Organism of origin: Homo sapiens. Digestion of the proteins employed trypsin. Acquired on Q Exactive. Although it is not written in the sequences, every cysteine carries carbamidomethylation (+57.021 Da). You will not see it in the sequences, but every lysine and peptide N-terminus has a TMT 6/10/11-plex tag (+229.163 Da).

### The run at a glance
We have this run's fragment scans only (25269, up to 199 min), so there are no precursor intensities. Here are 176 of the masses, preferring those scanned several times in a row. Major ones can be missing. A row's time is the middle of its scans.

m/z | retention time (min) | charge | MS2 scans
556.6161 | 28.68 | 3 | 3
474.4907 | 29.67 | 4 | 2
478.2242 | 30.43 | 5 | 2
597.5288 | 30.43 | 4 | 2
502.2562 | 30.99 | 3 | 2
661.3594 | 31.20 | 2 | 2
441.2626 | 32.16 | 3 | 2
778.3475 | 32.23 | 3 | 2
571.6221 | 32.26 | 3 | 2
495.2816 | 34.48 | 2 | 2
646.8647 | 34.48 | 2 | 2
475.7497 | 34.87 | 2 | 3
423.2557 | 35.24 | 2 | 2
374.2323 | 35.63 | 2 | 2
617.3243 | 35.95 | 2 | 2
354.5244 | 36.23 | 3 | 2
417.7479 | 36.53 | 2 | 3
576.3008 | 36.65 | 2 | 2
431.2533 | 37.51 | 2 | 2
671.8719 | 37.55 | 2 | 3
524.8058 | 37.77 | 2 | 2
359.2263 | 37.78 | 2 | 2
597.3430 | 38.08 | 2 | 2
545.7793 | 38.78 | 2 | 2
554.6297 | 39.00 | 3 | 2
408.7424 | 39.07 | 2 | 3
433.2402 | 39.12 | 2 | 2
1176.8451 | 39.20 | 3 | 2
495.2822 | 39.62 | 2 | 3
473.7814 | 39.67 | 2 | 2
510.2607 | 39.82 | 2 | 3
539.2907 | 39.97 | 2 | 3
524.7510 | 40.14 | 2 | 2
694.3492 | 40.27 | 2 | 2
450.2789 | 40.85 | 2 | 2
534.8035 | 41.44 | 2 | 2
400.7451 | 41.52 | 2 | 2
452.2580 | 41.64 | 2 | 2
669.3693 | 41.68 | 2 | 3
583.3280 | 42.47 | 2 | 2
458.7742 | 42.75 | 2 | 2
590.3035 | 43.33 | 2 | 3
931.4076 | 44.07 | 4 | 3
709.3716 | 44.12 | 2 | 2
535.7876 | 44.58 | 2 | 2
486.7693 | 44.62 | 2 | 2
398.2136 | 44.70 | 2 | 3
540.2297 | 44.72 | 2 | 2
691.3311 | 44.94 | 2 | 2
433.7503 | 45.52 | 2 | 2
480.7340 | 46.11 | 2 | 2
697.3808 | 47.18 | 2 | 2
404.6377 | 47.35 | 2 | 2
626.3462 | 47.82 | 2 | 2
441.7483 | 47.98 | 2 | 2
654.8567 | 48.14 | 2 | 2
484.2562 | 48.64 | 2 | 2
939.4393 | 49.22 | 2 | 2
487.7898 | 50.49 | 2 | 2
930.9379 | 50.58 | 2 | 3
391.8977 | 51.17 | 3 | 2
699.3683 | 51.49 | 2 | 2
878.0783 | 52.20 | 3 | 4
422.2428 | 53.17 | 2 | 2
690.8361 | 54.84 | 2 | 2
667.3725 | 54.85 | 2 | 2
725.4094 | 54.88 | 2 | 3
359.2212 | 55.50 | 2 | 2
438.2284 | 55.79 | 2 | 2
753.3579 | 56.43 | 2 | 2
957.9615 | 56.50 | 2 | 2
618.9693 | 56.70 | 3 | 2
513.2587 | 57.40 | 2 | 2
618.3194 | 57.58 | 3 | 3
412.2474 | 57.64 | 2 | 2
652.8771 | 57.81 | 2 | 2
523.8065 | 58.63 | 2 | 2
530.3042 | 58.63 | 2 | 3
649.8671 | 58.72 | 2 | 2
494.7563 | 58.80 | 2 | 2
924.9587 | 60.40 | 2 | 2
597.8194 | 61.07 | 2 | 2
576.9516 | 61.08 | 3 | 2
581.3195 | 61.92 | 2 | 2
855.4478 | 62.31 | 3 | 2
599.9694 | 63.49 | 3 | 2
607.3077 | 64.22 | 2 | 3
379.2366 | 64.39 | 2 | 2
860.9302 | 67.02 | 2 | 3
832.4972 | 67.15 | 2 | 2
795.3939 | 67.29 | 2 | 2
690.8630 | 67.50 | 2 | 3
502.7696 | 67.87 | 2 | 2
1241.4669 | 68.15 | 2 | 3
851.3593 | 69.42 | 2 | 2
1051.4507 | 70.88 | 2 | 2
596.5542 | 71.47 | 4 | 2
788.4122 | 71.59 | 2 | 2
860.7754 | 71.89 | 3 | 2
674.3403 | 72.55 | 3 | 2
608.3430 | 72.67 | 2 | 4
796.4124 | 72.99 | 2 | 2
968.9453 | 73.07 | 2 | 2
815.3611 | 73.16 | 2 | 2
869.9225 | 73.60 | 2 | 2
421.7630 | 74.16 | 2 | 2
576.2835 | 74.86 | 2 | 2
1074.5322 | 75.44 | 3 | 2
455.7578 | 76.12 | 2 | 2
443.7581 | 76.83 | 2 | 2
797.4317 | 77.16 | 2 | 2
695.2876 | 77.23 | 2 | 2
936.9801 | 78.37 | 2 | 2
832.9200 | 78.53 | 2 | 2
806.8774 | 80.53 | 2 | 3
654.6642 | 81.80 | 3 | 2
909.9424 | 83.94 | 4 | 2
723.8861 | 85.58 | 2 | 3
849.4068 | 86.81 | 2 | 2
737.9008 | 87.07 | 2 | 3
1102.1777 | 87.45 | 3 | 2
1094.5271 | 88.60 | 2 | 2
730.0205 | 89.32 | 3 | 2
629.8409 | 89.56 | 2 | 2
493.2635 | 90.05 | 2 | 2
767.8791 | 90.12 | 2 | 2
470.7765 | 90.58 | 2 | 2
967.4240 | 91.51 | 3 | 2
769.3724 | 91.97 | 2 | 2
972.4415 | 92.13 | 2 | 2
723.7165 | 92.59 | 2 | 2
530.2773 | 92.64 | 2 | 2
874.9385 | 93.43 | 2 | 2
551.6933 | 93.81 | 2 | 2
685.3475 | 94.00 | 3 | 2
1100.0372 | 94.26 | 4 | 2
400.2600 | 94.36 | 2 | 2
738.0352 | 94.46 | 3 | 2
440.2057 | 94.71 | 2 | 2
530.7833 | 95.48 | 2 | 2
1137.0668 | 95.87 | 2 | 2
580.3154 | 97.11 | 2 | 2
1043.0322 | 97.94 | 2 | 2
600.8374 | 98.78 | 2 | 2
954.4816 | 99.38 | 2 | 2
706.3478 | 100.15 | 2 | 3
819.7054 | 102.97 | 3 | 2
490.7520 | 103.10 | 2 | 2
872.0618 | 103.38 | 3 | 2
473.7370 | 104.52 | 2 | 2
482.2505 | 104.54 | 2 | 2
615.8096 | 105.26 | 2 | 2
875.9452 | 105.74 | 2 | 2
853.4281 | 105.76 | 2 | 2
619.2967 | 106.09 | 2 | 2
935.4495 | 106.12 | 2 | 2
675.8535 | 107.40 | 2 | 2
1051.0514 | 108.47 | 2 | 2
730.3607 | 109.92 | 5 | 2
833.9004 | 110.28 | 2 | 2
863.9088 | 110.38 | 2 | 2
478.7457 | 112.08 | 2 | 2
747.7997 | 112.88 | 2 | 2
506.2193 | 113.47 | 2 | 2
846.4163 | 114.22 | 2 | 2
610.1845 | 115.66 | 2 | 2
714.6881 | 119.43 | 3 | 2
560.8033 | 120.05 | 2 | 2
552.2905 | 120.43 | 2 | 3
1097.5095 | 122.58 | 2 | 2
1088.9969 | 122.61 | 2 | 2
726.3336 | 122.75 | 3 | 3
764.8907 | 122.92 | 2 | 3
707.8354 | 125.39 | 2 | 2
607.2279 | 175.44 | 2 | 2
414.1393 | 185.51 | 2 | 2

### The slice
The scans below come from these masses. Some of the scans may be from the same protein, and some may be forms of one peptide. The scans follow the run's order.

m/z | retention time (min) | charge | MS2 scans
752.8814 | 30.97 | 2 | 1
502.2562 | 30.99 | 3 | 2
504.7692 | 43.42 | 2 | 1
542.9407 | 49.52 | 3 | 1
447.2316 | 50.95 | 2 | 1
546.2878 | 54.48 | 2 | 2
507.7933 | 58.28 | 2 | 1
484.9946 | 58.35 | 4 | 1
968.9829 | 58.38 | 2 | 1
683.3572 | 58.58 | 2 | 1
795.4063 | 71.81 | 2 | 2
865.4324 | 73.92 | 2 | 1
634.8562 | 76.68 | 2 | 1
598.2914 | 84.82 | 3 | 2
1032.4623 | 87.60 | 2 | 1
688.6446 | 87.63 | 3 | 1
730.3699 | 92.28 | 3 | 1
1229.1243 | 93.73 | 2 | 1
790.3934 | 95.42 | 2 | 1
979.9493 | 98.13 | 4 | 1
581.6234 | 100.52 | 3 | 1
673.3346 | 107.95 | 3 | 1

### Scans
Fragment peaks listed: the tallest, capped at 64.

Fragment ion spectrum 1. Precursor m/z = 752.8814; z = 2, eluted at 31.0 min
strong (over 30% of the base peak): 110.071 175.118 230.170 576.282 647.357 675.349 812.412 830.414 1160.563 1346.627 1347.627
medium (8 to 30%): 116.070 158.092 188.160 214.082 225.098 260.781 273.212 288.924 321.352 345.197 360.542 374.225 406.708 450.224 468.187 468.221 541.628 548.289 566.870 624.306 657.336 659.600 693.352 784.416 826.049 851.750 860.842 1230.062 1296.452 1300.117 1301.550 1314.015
Candidate: DGSSVHSTTASAR
Match confidence: confident, 99%
Also possible: none in contention
Protein: Probable E3 ubiquitin-protein ligase IRF2BPL (IRF2BPL, Q9H1B7)
Peak identities: 110.071 -> imm H; 158.092 -> y_1-NH3+; 175.118 -> y_1+; 225.098 -> internal HS; 230.170 -> cleaved tag; 345.197 -> b_1+; 374.225 -> a_2+; 406.708 -> b_6++; 450.224 -> b_7++; 548.289 -> a_4+; 576.282 -> b_4+; 647.357 -> a_5+; 657.336 -> b_5-H2O+; 675.349 -> b_5+; 693.352 -> y_7+; 784.416 -> a_6+; 812.412 -> b_6+; 830.414 -> y_8+; 1160.563 -> y_12+

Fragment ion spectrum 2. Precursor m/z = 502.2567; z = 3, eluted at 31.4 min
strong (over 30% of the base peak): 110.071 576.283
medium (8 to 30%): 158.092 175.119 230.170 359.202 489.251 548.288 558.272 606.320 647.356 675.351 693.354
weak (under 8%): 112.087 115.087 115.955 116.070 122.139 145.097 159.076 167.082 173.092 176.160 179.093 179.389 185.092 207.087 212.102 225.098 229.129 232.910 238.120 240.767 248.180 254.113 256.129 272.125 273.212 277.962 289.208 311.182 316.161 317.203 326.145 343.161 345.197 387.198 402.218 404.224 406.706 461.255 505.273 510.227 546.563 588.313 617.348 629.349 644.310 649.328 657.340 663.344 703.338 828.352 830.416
Same neutral mass as scan 1, in a different charge state and at about the same time. Shared peaks include that scan's b_1+, b_4+, b_5+, b_6++, y_1+, y_7+ and y_8+.
Candidate: DGSSVHSTTASAR
Match confidence: confident, 99%
Also possible: none in contention
Protein: Probable E3 ubiquitin-protein ligase IRF2BPL (IRF2BPL, Q9H1B7)
Peak identities: 110.071 -> imm H; 112.087 -> imm R-NH3; 145.097 -> internal TA-CO; 158.092 -> y_1-NH3+; 159.076 -> internal AS; 173.092 -> internal TA; 175.119 -> y_1+; 207.087 -> internal HS-H2O; 225.098 -> internal HS; 229.129 -> y_2-NH3+; 230.170 -> cleaved tag; 316.161 -> y_3-NH3+; 317.203 -> a_1+; 326.145 -> internal HST; 345.197 -> b_1+; 387.198 -> y_4-NH3+; 402.218 -> b_2+; 404.224 -> y_4+; 406.706 -> b_6++; 461.255 -> a_3+; 489.251 -> b_3+; 505.273 -> y_5+; 548.288 -> a_4+; 558.272 -> b_4-H2O+; 576.283 -> b_4+; 588.313 -> y_6-H2O+; 606.320 -> y_6+; 647.356 -> a_5+; 657.340 -> b_5-H2O+; 675.351 -> b_5+; 693.354 -> y_7+; 830.416 -> y_8+

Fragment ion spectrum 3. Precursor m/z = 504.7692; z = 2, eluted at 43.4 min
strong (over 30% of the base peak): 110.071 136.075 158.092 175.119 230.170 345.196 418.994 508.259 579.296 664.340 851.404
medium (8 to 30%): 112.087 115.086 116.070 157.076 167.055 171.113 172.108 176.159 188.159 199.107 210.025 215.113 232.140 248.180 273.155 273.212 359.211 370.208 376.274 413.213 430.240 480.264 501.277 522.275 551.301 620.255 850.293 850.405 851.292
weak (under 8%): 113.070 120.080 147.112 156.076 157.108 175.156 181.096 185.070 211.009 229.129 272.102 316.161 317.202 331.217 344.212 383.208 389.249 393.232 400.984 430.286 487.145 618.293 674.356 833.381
Candidate: DYAPTGR
Match confidence: probable, 95%
Also possible: none in contention
Protein: FAD-dependent oxidoreductase domain-containing protein 2 (FOXRED2, Q8IWF2)
Peak identities: 112.087 -> imm R-NH3; 136.075 -> imm Y; 157.108 -> y_1-H2O+; 158.092 -> y_1-NH3+; 171.113 -> internal PT-CO; 175.119 -> y_1+; 181.096 -> internal PT-H2O; 199.107 -> internal PT; 215.113 -> y_2-NH3+; 230.170 -> cleaved tag; 232.140 -> y_2+; 316.161 -> y_3-NH3+; 317.202 -> a_1+; 345.196 -> b_1+; 413.213 -> y_4-NH3+; 430.240 -> y_4+; 480.264 -> a_2+; 501.277 -> y_5+; 508.259 -> b_2+; 551.301 -> a_3+; 579.296 -> b_3+; 664.340 -> y_6+

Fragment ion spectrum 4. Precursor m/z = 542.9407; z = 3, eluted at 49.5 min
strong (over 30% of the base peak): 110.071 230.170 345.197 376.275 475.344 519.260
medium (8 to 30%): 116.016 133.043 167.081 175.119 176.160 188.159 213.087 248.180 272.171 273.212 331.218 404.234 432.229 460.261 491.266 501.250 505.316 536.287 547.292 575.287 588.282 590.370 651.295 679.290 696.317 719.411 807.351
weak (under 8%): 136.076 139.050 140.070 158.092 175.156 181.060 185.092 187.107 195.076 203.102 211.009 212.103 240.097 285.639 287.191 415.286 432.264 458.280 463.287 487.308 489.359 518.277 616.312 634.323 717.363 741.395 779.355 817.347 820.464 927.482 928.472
Candidate: DSSCQTEDVK
Match confidence: confident, 99%
Also possible: none in contention
Protein: NHS-like protein 1 (NHSL1, Q5SYE7)
Peak identities: 133.043 -> imm C(cam); 230.170 -> cleaved tag; 345.197 -> b_1+; 376.275 -> y_1+; 404.234 -> a_2+; 432.229 -> b_2+; 475.344 -> y_2+; 491.266 -> a_3+; 501.250 -> b_3-H2O+; 519.260 -> b_3+; 590.370 -> y_3+; 651.295 -> a_4+; 679.290 -> b_4+; 719.411 -> y_4+; 779.355 -> a_5+; 807.351 -> b_5+; 820.464 -> y_5+

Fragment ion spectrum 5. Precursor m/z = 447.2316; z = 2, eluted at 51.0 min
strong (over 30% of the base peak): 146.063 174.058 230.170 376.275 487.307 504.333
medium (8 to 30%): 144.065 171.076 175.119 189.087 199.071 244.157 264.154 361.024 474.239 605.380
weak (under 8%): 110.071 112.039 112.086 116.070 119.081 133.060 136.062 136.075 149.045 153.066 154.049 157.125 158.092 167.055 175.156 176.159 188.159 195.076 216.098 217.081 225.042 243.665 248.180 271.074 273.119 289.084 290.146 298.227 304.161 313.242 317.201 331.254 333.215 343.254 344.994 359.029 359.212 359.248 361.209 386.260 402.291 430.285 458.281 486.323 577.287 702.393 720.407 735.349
Candidate: no confident match

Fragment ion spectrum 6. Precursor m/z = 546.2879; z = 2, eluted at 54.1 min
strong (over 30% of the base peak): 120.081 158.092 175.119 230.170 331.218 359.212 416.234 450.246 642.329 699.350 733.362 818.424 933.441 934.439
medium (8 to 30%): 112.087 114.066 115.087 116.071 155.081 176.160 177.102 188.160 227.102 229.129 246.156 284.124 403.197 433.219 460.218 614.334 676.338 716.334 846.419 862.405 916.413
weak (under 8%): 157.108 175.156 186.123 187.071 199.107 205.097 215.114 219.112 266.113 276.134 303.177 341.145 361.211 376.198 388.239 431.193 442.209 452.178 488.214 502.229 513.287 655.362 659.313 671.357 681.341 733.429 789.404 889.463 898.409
Candidate: EGPEGFAR
Match confidence: confident, 99%
Also possible: none in contention
Protein: Pyruvate carboxylase, mitochondrial (PC, P11498)
Peak identities: 112.087 -> imm R-NH3; 120.081 -> imm F; 155.081 -> internal GP; 157.108 -> y_1-H2O+; 158.092 -> y_1-NH3+; 175.119 -> y_1+; 177.102 -> internal GF-CO; 187.071 -> internal EG; 199.107 -> internal PE-CO; 205.097 -> internal GF; 219.112 -> internal FA; 227.102 -> internal PE; 229.129 -> y_2-NH3+; 230.170 -> cleaved tag; 246.156 -> y_2+; 266.113 -> internal GPE-H2O; 276.134 -> internal GFA; 284.124 -> internal GPE; 331.218 -> a_1+; 341.145 -> internal GPEG; 359.212 -> b_1+; 376.198 -> y_3-NH3+; 388.239 -> a_2+; 416.234 -> b_2+; 431.193 -> internal PEGF; 433.219 -> y_4-NH3+; 450.246 -> y_4+; 502.229 -> internal PEGFA; 513.287 -> b_3+; 614.334 -> a_4+; 642.329 -> b_4+; 659.313 -> y_6-NH3+; 671.357 -> a_5+; 676.338 -> y_6+; 681.341 -> b_5-H2O+; 699.350 -> b_5+; 716.334 -> y_7-NH3+; 733.362 -> y_7+; 818.424 -> a_6+; 846.419 -> b_6+

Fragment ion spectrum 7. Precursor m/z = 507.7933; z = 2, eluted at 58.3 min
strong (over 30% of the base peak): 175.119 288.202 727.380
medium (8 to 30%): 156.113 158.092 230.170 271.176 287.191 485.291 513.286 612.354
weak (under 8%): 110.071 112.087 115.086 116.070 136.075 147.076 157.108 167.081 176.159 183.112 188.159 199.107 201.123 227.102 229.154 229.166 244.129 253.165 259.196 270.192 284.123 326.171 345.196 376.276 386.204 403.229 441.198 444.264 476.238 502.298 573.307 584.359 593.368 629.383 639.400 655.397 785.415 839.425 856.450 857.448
Candidate: GPEVDIR
Match confidence: confident, 98%
Also possible: none in contention
Protein: Neuroblast differentiation-associated protein AHNAK (AHNAK, Q09666)
Peak identities: 112.087 -> imm R-NH3; 157.108 -> y_1-H2O+; 158.092 -> y_1-NH3+; 175.119 -> y_1+; 199.107 -> internal PE-CO; 227.102 -> internal PE; 230.170 -> cleaved tag; 259.196 -> a_1+; 270.192 -> y_2-H2O+; 271.176 -> y_2-NH3+; 287.191 -> b_1+; 288.202 -> y_2+; 326.171 -> internal PEV; 386.204 -> y_3-NH3+; 403.229 -> y_3+; 441.198 -> internal PEVD; 485.291 -> a_3+; 502.298 -> y_4+; 513.286 -> b_3+; 584.359 -> a_4+; 612.354 -> b_4+; 727.380 -> b_5+

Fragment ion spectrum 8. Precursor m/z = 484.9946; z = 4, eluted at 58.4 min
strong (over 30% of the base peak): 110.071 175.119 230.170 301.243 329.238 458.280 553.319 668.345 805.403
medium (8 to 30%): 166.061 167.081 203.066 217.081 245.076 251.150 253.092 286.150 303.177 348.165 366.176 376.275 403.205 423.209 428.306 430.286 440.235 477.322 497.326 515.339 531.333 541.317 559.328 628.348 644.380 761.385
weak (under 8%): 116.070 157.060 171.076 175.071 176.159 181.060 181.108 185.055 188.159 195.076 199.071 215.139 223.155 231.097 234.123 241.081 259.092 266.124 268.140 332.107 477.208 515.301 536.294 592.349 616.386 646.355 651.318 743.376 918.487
Candidate: VETSDEEIHDLHQR
Match confidence: confident, 99%
Also possible: none in contention
Protein: Epoxide hydrolase 1 (EPHX1, P07099)
Peak identities: 110.071 -> imm H; 175.071 -> internal SD-CO; 175.119 -> y_1+; 185.055 -> internal SD-H2O; 203.066 -> internal SD; 217.081 -> internal DE-CO; 223.155 -> internal IH-CO; 230.170 -> cleaved tag; 231.097 -> internal ET; 241.081 -> internal EE-H2O; 245.076 -> internal DE; 251.150 -> internal IH; 253.092 -> internal HD; 259.092 -> internal EE; 266.124 -> internal HQ; 286.150 -> y_2-NH3+; 301.243 -> a_1+; 303.177 -> y_2+; 329.238 -> b_1+; 332.107 -> internal SDE; 366.176 -> internal IHD; 403.205 -> y_6++; 423.209 -> y_3-NH3+; 430.286 -> a_2+; 440.235 -> y_3+; 458.280 -> b_2+; 531.333 -> a_3+; 536.294 -> y_4-NH3+; 541.317 -> b_3-H2O+; 553.319 -> y_4+; 559.328 -> b_3+; 628.348 -> b_4-H2O+; 646.355 -> b_4+; 651.318 -> y_5-NH3+; 668.345 -> y_5+; 743.376 -> b_5-H2O+; 761.385 -> b_5+; 805.403 -> y_6+; 918.487 -> y_7+

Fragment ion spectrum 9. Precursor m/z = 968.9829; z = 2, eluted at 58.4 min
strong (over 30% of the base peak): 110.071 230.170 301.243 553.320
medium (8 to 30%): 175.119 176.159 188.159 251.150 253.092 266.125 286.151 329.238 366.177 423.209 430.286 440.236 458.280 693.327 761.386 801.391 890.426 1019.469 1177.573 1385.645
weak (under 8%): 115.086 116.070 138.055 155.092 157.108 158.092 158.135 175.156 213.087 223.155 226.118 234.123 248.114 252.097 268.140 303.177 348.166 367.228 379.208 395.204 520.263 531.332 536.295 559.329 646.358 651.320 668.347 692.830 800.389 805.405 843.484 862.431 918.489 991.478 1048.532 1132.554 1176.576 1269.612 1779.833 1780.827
The same neutral mass as scan 8, at another charge and at about the same time. The peaks in common include that scan's b_5+, y_1+, y_2+, y_3+, y_4+, y_5+, y_6+ and y_7+.
Candidate: VETSDEEIHDLHQR
Match confidence: confident, 99%
Also possible: none in contention
Protein: Epoxide hydrolase 1 (EPHX1, P07099)
Peak identities: 110.071 -> imm H; 157.108 -> y_1-H2O+; 158.092 -> y_1-NH3+; 175.119 -> y_1+; 223.155 -> internal IH-CO; 230.170 -> cleaved tag; 251.150 -> internal IH; 253.092 -> internal HD; 266.125 -> internal HQ; 286.151 -> y_2-NH3+; 301.243 -> a_1+; 303.177 -> y_2+; 329.238 -> b_1+; 366.177 -> internal IHD; 379.208 -> internal LHQ; 423.209 -> y_3-NH3+; 430.286 -> a_2+; 440.236 -> y_3+; 458.280 -> b_2+; 531.332 -> a_3+; 536.295 -> y_4-NH3+; 553.320 -> y_4+; 559.329 -> b_3+; 646.358 -> b_4+; 651.320 -> y_5-NH3+; 668.347 -> y_5+; 692.830 -> b_10++; 761.386 -> b_5+; 805.405 -> y_6+; 862.431 -> a_6+; 890.426 -> b_6+; 918.489 -> y_7+; 991.478 -> a_7+; 1019.469 -> b_7+; 1132.554 -> b_8+; 1176.576 -> y_9+; 1269.612 -> b_9+

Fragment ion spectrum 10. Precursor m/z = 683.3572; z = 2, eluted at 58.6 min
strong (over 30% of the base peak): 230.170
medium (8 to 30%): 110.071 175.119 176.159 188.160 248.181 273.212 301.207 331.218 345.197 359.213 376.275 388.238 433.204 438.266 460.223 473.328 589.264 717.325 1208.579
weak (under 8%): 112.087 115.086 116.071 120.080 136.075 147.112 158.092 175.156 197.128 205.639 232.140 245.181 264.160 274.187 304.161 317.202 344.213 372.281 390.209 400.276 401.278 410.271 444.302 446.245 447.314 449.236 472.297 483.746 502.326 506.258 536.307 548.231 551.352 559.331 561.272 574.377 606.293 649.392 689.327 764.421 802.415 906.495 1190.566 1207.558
Candidate: DDEQLCK
Match confidence: confident, 99%
Also possible: none in contention
Protein: Structural maintenance of chromosomes protein 6 (SMC6, Q96SB8)
Peak identities: 230.170 -> cleaved tag; 317.202 -> a_1+; 345.197 -> b_1+; 376.275 -> y_1+; 460.223 -> b_2+; 536.307 -> y_2+; 561.272 -> a_3+; 589.264 -> b_3+; 649.392 -> y_3+; 689.327 -> a_4+; 717.325 -> b_4+; 906.495 -> y_5+

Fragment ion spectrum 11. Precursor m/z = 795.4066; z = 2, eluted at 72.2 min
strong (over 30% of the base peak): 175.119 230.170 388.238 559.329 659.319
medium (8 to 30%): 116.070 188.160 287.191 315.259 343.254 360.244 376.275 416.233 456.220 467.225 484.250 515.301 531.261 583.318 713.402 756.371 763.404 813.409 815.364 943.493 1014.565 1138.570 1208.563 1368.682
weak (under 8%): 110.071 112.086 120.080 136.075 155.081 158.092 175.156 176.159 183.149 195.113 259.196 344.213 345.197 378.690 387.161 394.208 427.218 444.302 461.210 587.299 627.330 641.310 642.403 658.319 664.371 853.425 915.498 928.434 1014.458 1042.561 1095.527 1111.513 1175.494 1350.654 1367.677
Candidate: GTPLDTEVPM(ox)ER
Match confidence: confident, 99%
Also possible: none in contention
Protein: Pyruvate carboxylase, mitochondrial (PC, P11498)
Peak identities: 112.086 -> imm R-NH3; 158.092 -> y_1-NH3+; 175.119 -> y_1+; 230.170 -> cleaved tag; 259.196 -> a_1+; 287.191 -> b_1+; 360.244 -> a_2+; 388.238 -> b_2+; 427.218 -> internal TPLD; 484.250 -> y_4-CH4SO+; 583.318 -> y_5-CH4SO+; 713.402 -> b_5+; 763.404 -> prec-CH4SO++; 813.409 -> y_7-CH4SO+; 915.498 -> a_7+; 928.434 -> y_8-CH4SO+; 943.493 -> b_7+; 1014.565 -> a_8+; 1042.561 -> b_8+; 1138.570 -> y_10-CH4SO+

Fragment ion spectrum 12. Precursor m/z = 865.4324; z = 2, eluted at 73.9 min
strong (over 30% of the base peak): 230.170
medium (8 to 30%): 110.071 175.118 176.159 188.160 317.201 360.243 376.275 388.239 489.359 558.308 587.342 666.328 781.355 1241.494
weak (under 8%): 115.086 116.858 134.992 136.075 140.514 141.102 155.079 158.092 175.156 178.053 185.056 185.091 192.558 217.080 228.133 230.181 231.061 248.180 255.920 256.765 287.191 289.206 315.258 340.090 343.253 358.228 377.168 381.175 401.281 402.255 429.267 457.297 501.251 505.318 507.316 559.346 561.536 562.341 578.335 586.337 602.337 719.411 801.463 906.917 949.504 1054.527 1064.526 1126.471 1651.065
Candidate: SAYDDTEN(deam)DLK
Match confidence: confident, 99%
Also possible: none in contention
Protein: Transport and Golgi organization protein 1 homolog (MIA3, Q5JRA6)
Peak identities: 136.075 -> imm Y; 230.170 -> cleaved tag; 289.206 -> a_1+; 317.201 -> b_1+; 360.243 -> a_2+; 376.275 -> y_1+; 388.239 -> b_2+; 489.359 -> y_2+; 666.328 -> b_4+; 719.411 -> y_4+; 781.355 -> b_5+; 949.504 -> y_6+; 1064.526 -> y_7+; 1126.471 -> b_8+; 1241.494 -> b_9+

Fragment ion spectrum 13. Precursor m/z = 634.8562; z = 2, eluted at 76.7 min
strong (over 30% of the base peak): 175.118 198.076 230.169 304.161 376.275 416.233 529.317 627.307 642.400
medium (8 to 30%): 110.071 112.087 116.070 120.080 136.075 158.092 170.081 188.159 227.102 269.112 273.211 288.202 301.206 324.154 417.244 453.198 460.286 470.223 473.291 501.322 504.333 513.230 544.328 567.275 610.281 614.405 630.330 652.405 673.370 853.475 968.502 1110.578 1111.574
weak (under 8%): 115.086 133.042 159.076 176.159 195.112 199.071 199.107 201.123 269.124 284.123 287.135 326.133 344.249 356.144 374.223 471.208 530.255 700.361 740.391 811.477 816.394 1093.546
Candidate: ADLLPPEER
Match confidence: confident, 99%
Also possible: none in contention
Protein: Evolutionarily conserved signaling intermediate in Toll pathway, mitochondrial (ECSIT, Q9BQ95)
Peak identities: 112.087 -> imm R-NH3; 158.092 -> y_1-NH3+; 175.118 -> y_1+; 195.112 -> internal PP; 199.107 -> internal PE-CO; 227.102 -> internal PE; 230.169 -> cleaved tag; 273.211 -> a_1+; 287.135 -> y_2-NH3+; 301.206 -> b_1+; 304.161 -> y_2+; 324.154 -> internal PPE; 356.144 -> internal PEE; 416.233 -> b_2+; 453.198 -> internal PPEE; 501.322 -> a_3+; 513.230 -> y_4-NH3+; 529.317 -> b_3+; 530.255 -> y_4+; 610.281 -> y_5-NH3+; 614.405 -> a_4+; 627.307 -> y_5+; 642.400 -> b_4+; 740.391 -> y_6+; 853.475 -> y_7+; 968.502 -> y_8+

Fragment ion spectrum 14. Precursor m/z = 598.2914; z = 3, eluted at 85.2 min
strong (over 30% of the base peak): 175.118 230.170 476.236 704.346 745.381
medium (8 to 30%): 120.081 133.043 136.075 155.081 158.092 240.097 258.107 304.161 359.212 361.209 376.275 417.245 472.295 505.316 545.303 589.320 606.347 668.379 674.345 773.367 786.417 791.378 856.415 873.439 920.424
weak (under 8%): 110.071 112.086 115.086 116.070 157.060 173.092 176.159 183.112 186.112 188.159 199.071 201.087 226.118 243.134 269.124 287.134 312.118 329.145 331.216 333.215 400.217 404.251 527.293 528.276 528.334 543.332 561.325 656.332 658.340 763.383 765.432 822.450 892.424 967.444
Candidate: MDLN(deam)SEQAEQLER
Match confidence: confident, 99%
Also possible: none in contention
Protein: Protein FAM98B (FAM98B, Q52LJ0)
Peak identities: 112.086 -> imm R-NH3; 158.092 -> y_1-NH3+; 173.092 -> internal AE-CO; 175.118 -> y_1+; 201.087 -> internal AE; 230.170 -> cleaved tag; 240.097 -> internal EQ-H2O; 243.134 -> internal LE; 258.107 -> internal EQ; 287.134 -> y_2-NH3+; 304.161 -> y_2+; 329.145 -> internal EQA; 333.215 -> a_1+; 361.209 -> b_1+; 400.217 -> y_3-NH3+; 417.245 -> y_3+; 476.236 -> b_2+; 527.293 -> y_4-H2O+; 528.276 -> y_4-NH3+; 545.303 -> y_4+; 561.325 -> a_3+; 589.320 -> b_3+; 656.332 -> y_5-H2O+; 674.345 -> y_5+; 704.346 -> b_4+; 745.381 -> y_6+; 763.383 -> a_5+; 773.367 -> b_5-H2O+; 791.378 -> b_5+; 856.415 -> y_7-NH3+; 873.439 -> y_7+; 892.424 -> a_6+; 920.424 -> b_6+

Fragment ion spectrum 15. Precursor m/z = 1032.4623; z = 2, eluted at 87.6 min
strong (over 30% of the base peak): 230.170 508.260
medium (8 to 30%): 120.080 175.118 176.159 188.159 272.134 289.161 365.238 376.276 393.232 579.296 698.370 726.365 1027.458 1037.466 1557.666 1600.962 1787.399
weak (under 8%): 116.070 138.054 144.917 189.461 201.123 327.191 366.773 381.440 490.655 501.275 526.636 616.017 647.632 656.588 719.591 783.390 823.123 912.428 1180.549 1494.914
Candidate: YDAFGEDSSSAMGVENR
Match confidence: confident, 99%
Also possible: none in contention
Protein: Nucleolar protein 58 (NOP58, Q9Y2X3)
Peak identities: 120.080 -> imm F; 175.118 -> y_1+; 230.170 -> cleaved tag; 272.134 -> y_2-NH3+; 289.161 -> y_2+; 365.238 -> a_1+; 393.232 -> b_1+; 508.260 -> b_2+; 579.296 -> b_3+; 698.370 -> a_4+; 726.365 -> b_4+; 783.390 -> b_5+; 912.428 -> b_6+; 1027.458 -> b_7+; 1037.466 -> y_10+

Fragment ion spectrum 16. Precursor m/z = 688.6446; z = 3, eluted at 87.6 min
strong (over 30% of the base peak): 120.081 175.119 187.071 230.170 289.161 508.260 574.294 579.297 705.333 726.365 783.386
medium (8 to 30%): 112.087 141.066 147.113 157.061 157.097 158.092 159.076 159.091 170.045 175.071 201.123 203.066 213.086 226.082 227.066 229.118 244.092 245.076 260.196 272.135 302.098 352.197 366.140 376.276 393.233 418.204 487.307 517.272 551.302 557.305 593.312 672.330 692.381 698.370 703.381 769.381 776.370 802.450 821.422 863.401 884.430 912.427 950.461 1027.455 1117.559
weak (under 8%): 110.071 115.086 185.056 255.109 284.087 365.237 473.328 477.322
Same neutral mass as scan 15, in a different charge state and at about the same time. Recurring here: that scan's b_2+, b_3+, b_4+, b_5+, b_6+, b_7+, y_1+ and y_2+.
Candidate: YDAFGEDSSSAMGVENR
Match confidence: confident, 99%
Also possible: none in contention
Protein: Nucleolar protein 58 (NOP58, Q9Y2X3)
Peak identities: 112.087 -> imm R-NH3; 120.081 -> imm F; 141.066 -> internal SA-H2O; 157.061 -> internal SS-H2O; 157.097 -> internal GV; 158.092 -> y_1-NH3+; 159.076 -> internal SA; 175.071 -> internal SS; 175.119 -> y_1+; 185.056 -> internal DS-H2O; 187.071 -> internal DA; 201.123 -> internal VE-CO; 203.066 -> internal DS; 226.082 -> internal EN-H2O; 227.066 -> internal ED-H2O; 229.118 -> internal VE; 230.170 -> cleaved tag; 244.092 -> internal EN; 245.076 -> internal ED; 272.135 -> y_2-NH3+; 284.087 -> internal GED-H2O; 289.161 -> y_2+; 302.098 -> internal GED; 365.237 -> a_1+; 393.233 -> b_1+; 418.204 -> y_3+; 508.260 -> b_2+; 517.272 -> y_4+; 551.302 -> a_3+; 574.294 -> y_5+; 579.297 -> b_3+; 698.370 -> a_4+; 705.333 -> y_6+; 726.365 -> b_4+; 776.370 -> y_7+; 783.386 -> b_5+; 863.401 -> y_8+; 884.430 -> a_6+; 912.427 -> b_6+; 1027.455 -> b_7+

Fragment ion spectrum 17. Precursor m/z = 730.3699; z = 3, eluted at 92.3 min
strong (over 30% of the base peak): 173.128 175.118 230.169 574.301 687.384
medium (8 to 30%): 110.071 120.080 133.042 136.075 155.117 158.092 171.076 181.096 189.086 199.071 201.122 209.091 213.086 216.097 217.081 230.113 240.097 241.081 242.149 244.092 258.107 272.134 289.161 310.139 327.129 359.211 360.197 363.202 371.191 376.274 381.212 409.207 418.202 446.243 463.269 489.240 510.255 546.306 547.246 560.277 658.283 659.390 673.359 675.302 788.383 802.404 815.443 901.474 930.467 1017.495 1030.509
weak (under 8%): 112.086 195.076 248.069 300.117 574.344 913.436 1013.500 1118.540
Candidate: ESQLQDTQELLQEENR
Match confidence: confident, 99%
Also possible: none in contention
Protein: Myosin-9 (MYH9, P35579)
Peak identities: 112.086 -> imm R-NH3; 158.092 -> y_1-NH3+; 175.118 -> y_1+; 189.086 -> internal DT-CO; 199.071 -> internal DT-H2O; 216.097 -> internal SQ; 217.081 -> internal DT; 230.113 -> internal TQ; 230.169 -> cleaved tag; 240.097 -> internal QE-H2O; 242.149 -> internal QL; 244.092 -> internal QD; 258.107 -> internal QE; 272.134 -> y_2-NH3+; 289.161 -> y_2+; 359.211 -> b_1+; 371.191 -> internal QEL; 418.202 -> y_3+; 446.243 -> b_2+; 546.306 -> a_3+; 547.246 -> y_4+; 574.301 -> b_3+; 658.283 -> y_5-NH3+; 659.390 -> a_4+; 675.302 -> y_5+; 687.384 -> b_4+; 788.383 -> y_6+; 815.443 -> b_5+; 901.474 -> y_7+; 913.436 -> b_6-NH3+; 930.467 -> b_6+; 1013.500 -> b_7-H2O+; 1030.509 -> y_8+

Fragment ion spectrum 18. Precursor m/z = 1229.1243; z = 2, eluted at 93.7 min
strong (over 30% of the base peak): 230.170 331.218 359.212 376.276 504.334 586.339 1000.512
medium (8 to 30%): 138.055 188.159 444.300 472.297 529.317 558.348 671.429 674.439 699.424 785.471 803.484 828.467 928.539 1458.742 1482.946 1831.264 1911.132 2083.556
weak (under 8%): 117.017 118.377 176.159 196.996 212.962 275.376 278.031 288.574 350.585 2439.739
Candidate: ELGGLEGDPSPEEDEGIQK
Match confidence: confident, 99%
Also possible: none in contention
Protein: Protein canopy homolog 3 (CNPY3, Q9BT09)
Peak identities: 230.170 -> cleaved tag; 331.218 -> a_1+; 359.212 -> b_1+; 376.276 -> y_1+; 444.300 -> a_2+; 472.297 -> b_2+; 504.334 -> y_2+; 529.317 -> b_3+; 558.348 -> a_4+; 586.339 -> b_4+; 671.429 -> a_5+; 674.439 -> y_4+; 699.424 -> b_5+; 785.471 -> y_5-H2O+; 803.484 -> y_5+; 828.467 -> b_6+; 1000.512 -> b_8+

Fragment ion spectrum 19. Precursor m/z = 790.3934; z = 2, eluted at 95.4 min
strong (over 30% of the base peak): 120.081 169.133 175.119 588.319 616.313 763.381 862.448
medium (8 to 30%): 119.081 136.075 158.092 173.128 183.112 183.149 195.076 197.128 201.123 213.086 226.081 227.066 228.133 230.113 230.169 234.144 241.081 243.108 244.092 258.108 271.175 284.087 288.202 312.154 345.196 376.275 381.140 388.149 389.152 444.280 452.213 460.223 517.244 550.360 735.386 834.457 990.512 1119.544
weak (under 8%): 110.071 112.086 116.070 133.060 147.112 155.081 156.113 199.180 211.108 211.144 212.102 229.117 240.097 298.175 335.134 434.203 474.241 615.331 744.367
Candidate: DDGVFVQEVTQN
Match confidence: confident, 99%
Also possible: none in contention
Protein: Neuroblast differentiation-associated protein AHNAK (AHNAK, Q09666)
Peak identities: 120.081 -> imm F; 133.060 -> y_1+; 230.169 -> cleaved tag; 243.108 -> y_2-H2O+; 244.092 -> y_2-NH3+; 345.196 -> b_1+; 460.223 -> b_2+; 517.244 -> b_3+; 588.319 -> a_4+; 616.313 -> b_4+; 735.386 -> a_5+; 763.381 -> b_5+; 834.457 -> a_6+; 862.448 -> b_6+; 990.512 -> b_7+; 1119.544 -> b_8+

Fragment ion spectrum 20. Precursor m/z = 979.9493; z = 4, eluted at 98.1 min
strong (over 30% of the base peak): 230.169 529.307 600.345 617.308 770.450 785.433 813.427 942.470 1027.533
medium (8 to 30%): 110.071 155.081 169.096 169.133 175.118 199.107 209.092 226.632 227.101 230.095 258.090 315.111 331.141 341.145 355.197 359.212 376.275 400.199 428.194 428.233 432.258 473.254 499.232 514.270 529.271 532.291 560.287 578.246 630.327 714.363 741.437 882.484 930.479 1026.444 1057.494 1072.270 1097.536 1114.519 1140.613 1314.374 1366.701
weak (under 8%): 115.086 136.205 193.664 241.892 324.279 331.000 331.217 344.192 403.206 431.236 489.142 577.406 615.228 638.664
Candidate: ENSGPVENGVS(ph)DQEGEEQAREPELPCGLAPAVSR
Match confidence: probable, 90%
Also possible: none in contention
Protein: Gem-associated protein 5 (GEMIN5, Q8TEQ6)
Peak identities: 155.081 -> internal GP; 169.096 -> internal AP; 175.118 -> y_1+; 199.107 -> internal EP-CO; 209.092 -> internal EP-H2O; 227.101 -> internal EP; 230.095 -> internal PC-CO; 230.169 -> cleaved tag; 258.090 -> internal PC; 315.111 -> internal PCG; 331.141 -> internal CGL; 331.217 -> a_1+; 344.192 -> y_3-NH3+; 355.197 -> internal PAVS; 359.212 -> b_1+; 428.194 -> internal LPCG; 432.258 -> y_4+; 473.254 -> b_2+; 499.232 -> internal PCGLA; 514.270 -> y_10++; 529.307 -> y_5+; 532.291 -> a_3+; 560.287 -> b_3+; 600.345 -> y_6+; 617.308 -> b_4+; 714.363 -> b_5+; 770.450 -> y_8+; 785.433 -> a_6+; 813.427 -> b_6+; 930.479 -> y_9+; 942.470 -> b_7+; 1027.533 -> y_10+; 1140.613 -> y_11+; 1366.701 -> y_13+

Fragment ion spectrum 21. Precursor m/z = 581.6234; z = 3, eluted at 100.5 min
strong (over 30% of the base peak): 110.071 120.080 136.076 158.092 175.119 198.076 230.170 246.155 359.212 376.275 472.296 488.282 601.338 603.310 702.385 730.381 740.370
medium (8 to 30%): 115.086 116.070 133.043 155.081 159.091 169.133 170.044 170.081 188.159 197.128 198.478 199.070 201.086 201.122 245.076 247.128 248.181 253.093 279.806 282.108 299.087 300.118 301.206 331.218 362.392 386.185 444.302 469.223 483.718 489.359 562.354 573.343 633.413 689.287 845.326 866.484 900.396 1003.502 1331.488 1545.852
Candidate: ELEEICHDLEAR
Match confidence: confident, 99%
Also possible: none in contention
Protein: Myosin-9 (MYH9, P35579)
Peak identities: 110.071 -> imm H; 133.043 -> imm C(cam); 158.092 -> y_1-NH3+; 175.119 -> y_1+; 201.086 -> internal EA; 230.170 -> cleaved tag; 246.155 -> y_2+; 253.093 -> internal HD; 331.218 -> a_1+; 359.212 -> b_1+; 444.302 -> a_2+; 472.296 -> b_2+; 488.282 -> y_4+; 573.343 -> a_3+; 601.338 -> b_3+; 603.310 -> y_5+; 702.385 -> a_4+; 730.381 -> b_4+; 740.370 -> y_6+; 900.396 -> y_7+; 1003.502 -> b_6+

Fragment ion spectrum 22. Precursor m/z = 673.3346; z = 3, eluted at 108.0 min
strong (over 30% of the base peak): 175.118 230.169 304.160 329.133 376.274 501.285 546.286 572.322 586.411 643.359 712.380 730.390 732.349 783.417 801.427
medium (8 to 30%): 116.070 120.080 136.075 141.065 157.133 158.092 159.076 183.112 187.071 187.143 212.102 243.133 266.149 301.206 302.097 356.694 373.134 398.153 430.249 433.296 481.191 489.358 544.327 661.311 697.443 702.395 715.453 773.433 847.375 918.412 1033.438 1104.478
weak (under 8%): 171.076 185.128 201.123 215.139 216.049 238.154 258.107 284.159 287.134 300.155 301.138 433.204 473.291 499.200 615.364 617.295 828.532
Candidate: AEAAASALADADADLEER
Match confidence: confident, 99%
Also possible: none in contention
Protein: Charged multivesicular body protein 2a (CHMP2A, O43633)
Peak identities: 141.065 -> internal AS-H2O; 157.133 -> internal AL-CO; 158.092 -> y_1-NH3+; 159.076 -> internal AS; 175.118 -> y_1+; 185.128 -> internal AL; 187.071 -> internal AD; 215.139 -> internal LE-CO; 230.169 -> cleaved tag; 243.133 -> internal LE; 258.107 -> internal ADA; 287.134 -> y_2-NH3+; 300.155 -> internal LAD; 301.206 -> b_1+; 302.097 -> internal DAD; 304.160 -> y_2+; 373.134 -> internal ADAD; 430.249 -> b_2+; 433.204 -> y_3+; 473.291 -> a_3+; 501.285 -> b_3+; 544.327 -> a_4+; 546.286 -> y_4+; 572.322 -> b_4+; 615.364 -> a_5+; 643.359 -> b_5+; 661.311 -> y_5+; 702.395 -> a_6+; 712.380 -> b_6-H2O+; 730.390 -> b_6+; 732.349 -> y_6+; 773.433 -> a_7+; 783.417 -> b_7-H2O+; 801.427 -> b_7+; 847.375 -> y_7+; 918.412 -> y_8+; 1033.438 -> y_9+; 1104.478 -> y_10+

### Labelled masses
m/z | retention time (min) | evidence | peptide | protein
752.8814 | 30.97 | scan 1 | DGSSVHSTTASAR | IRF2BPL
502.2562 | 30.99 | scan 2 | DGSSVHSTTASAR | IRF2BPL
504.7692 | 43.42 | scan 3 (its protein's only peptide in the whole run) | DYAPTGR | FOXRED2 (rests on one peptide)
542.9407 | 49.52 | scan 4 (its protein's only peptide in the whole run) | DSSCQTEDVK | NHSL1 (rests on one peptide)
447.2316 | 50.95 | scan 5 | unassigned | -
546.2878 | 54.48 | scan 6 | EGPEGFAR | PC
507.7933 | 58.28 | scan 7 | GPEVDIR | AHNAK
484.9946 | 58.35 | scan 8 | VETSDEEIHDLHQR | EPHX1
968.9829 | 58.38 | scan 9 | VETSDEEIHDLHQR | EPHX1
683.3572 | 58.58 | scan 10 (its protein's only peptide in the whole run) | DDEQLCK | SMC6 (rests on one peptide)
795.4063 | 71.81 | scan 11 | GTPLDTEVPM(ox)ER | PC
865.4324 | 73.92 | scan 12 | SAYDDTEN(deam)DLK | MIA3
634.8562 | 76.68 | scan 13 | ADLLPPEER | ECSIT
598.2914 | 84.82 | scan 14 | MDLN(deam)SEQAEQLER | FAM98B
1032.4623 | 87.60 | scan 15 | YDAFGEDSSSAMGVENR | NOP58
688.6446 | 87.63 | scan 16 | YDAFGEDSSSAMGVENR | NOP58
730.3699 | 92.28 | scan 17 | ESQLQDTQELLQEENR | MYH9
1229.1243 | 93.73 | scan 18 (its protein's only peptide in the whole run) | ELGGLEGDPSPEEDEGIQK | CNPY3 (rests on one peptide)
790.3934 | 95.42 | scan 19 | DDGVFVQEVTQN | AHNAK
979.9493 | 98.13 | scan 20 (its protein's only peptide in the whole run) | ENSGPVENGVS(ph)DQEGEEQAREPELPCGLAPAVSR | GEMIN5 (rests on one peptide)
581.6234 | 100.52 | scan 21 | ELEEICHDLEAR | MYH9
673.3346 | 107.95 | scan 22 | AEAAASALADADADLEER | CHMP2A

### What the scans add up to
- Scans 6 and 11: 2 peptides of Pyruvate carboxylase, mitochondrial (PC, P11498). These scans cover residues 548-555 and 819-830 of its 1178 residues.
- Scans 7 and 19: 2 peptides of Neuroblast differentiation-associated protein AHNAK (AHNAK, Q09666). These scans cover residues 29-40 and 2994-3000 of its 5890 residues.
- Scans 17 and 21: 2 peptides of Myosin-9 (MYH9, P35579). These scans cover residues 912-923 and 1307-1322 of its 1960 residues.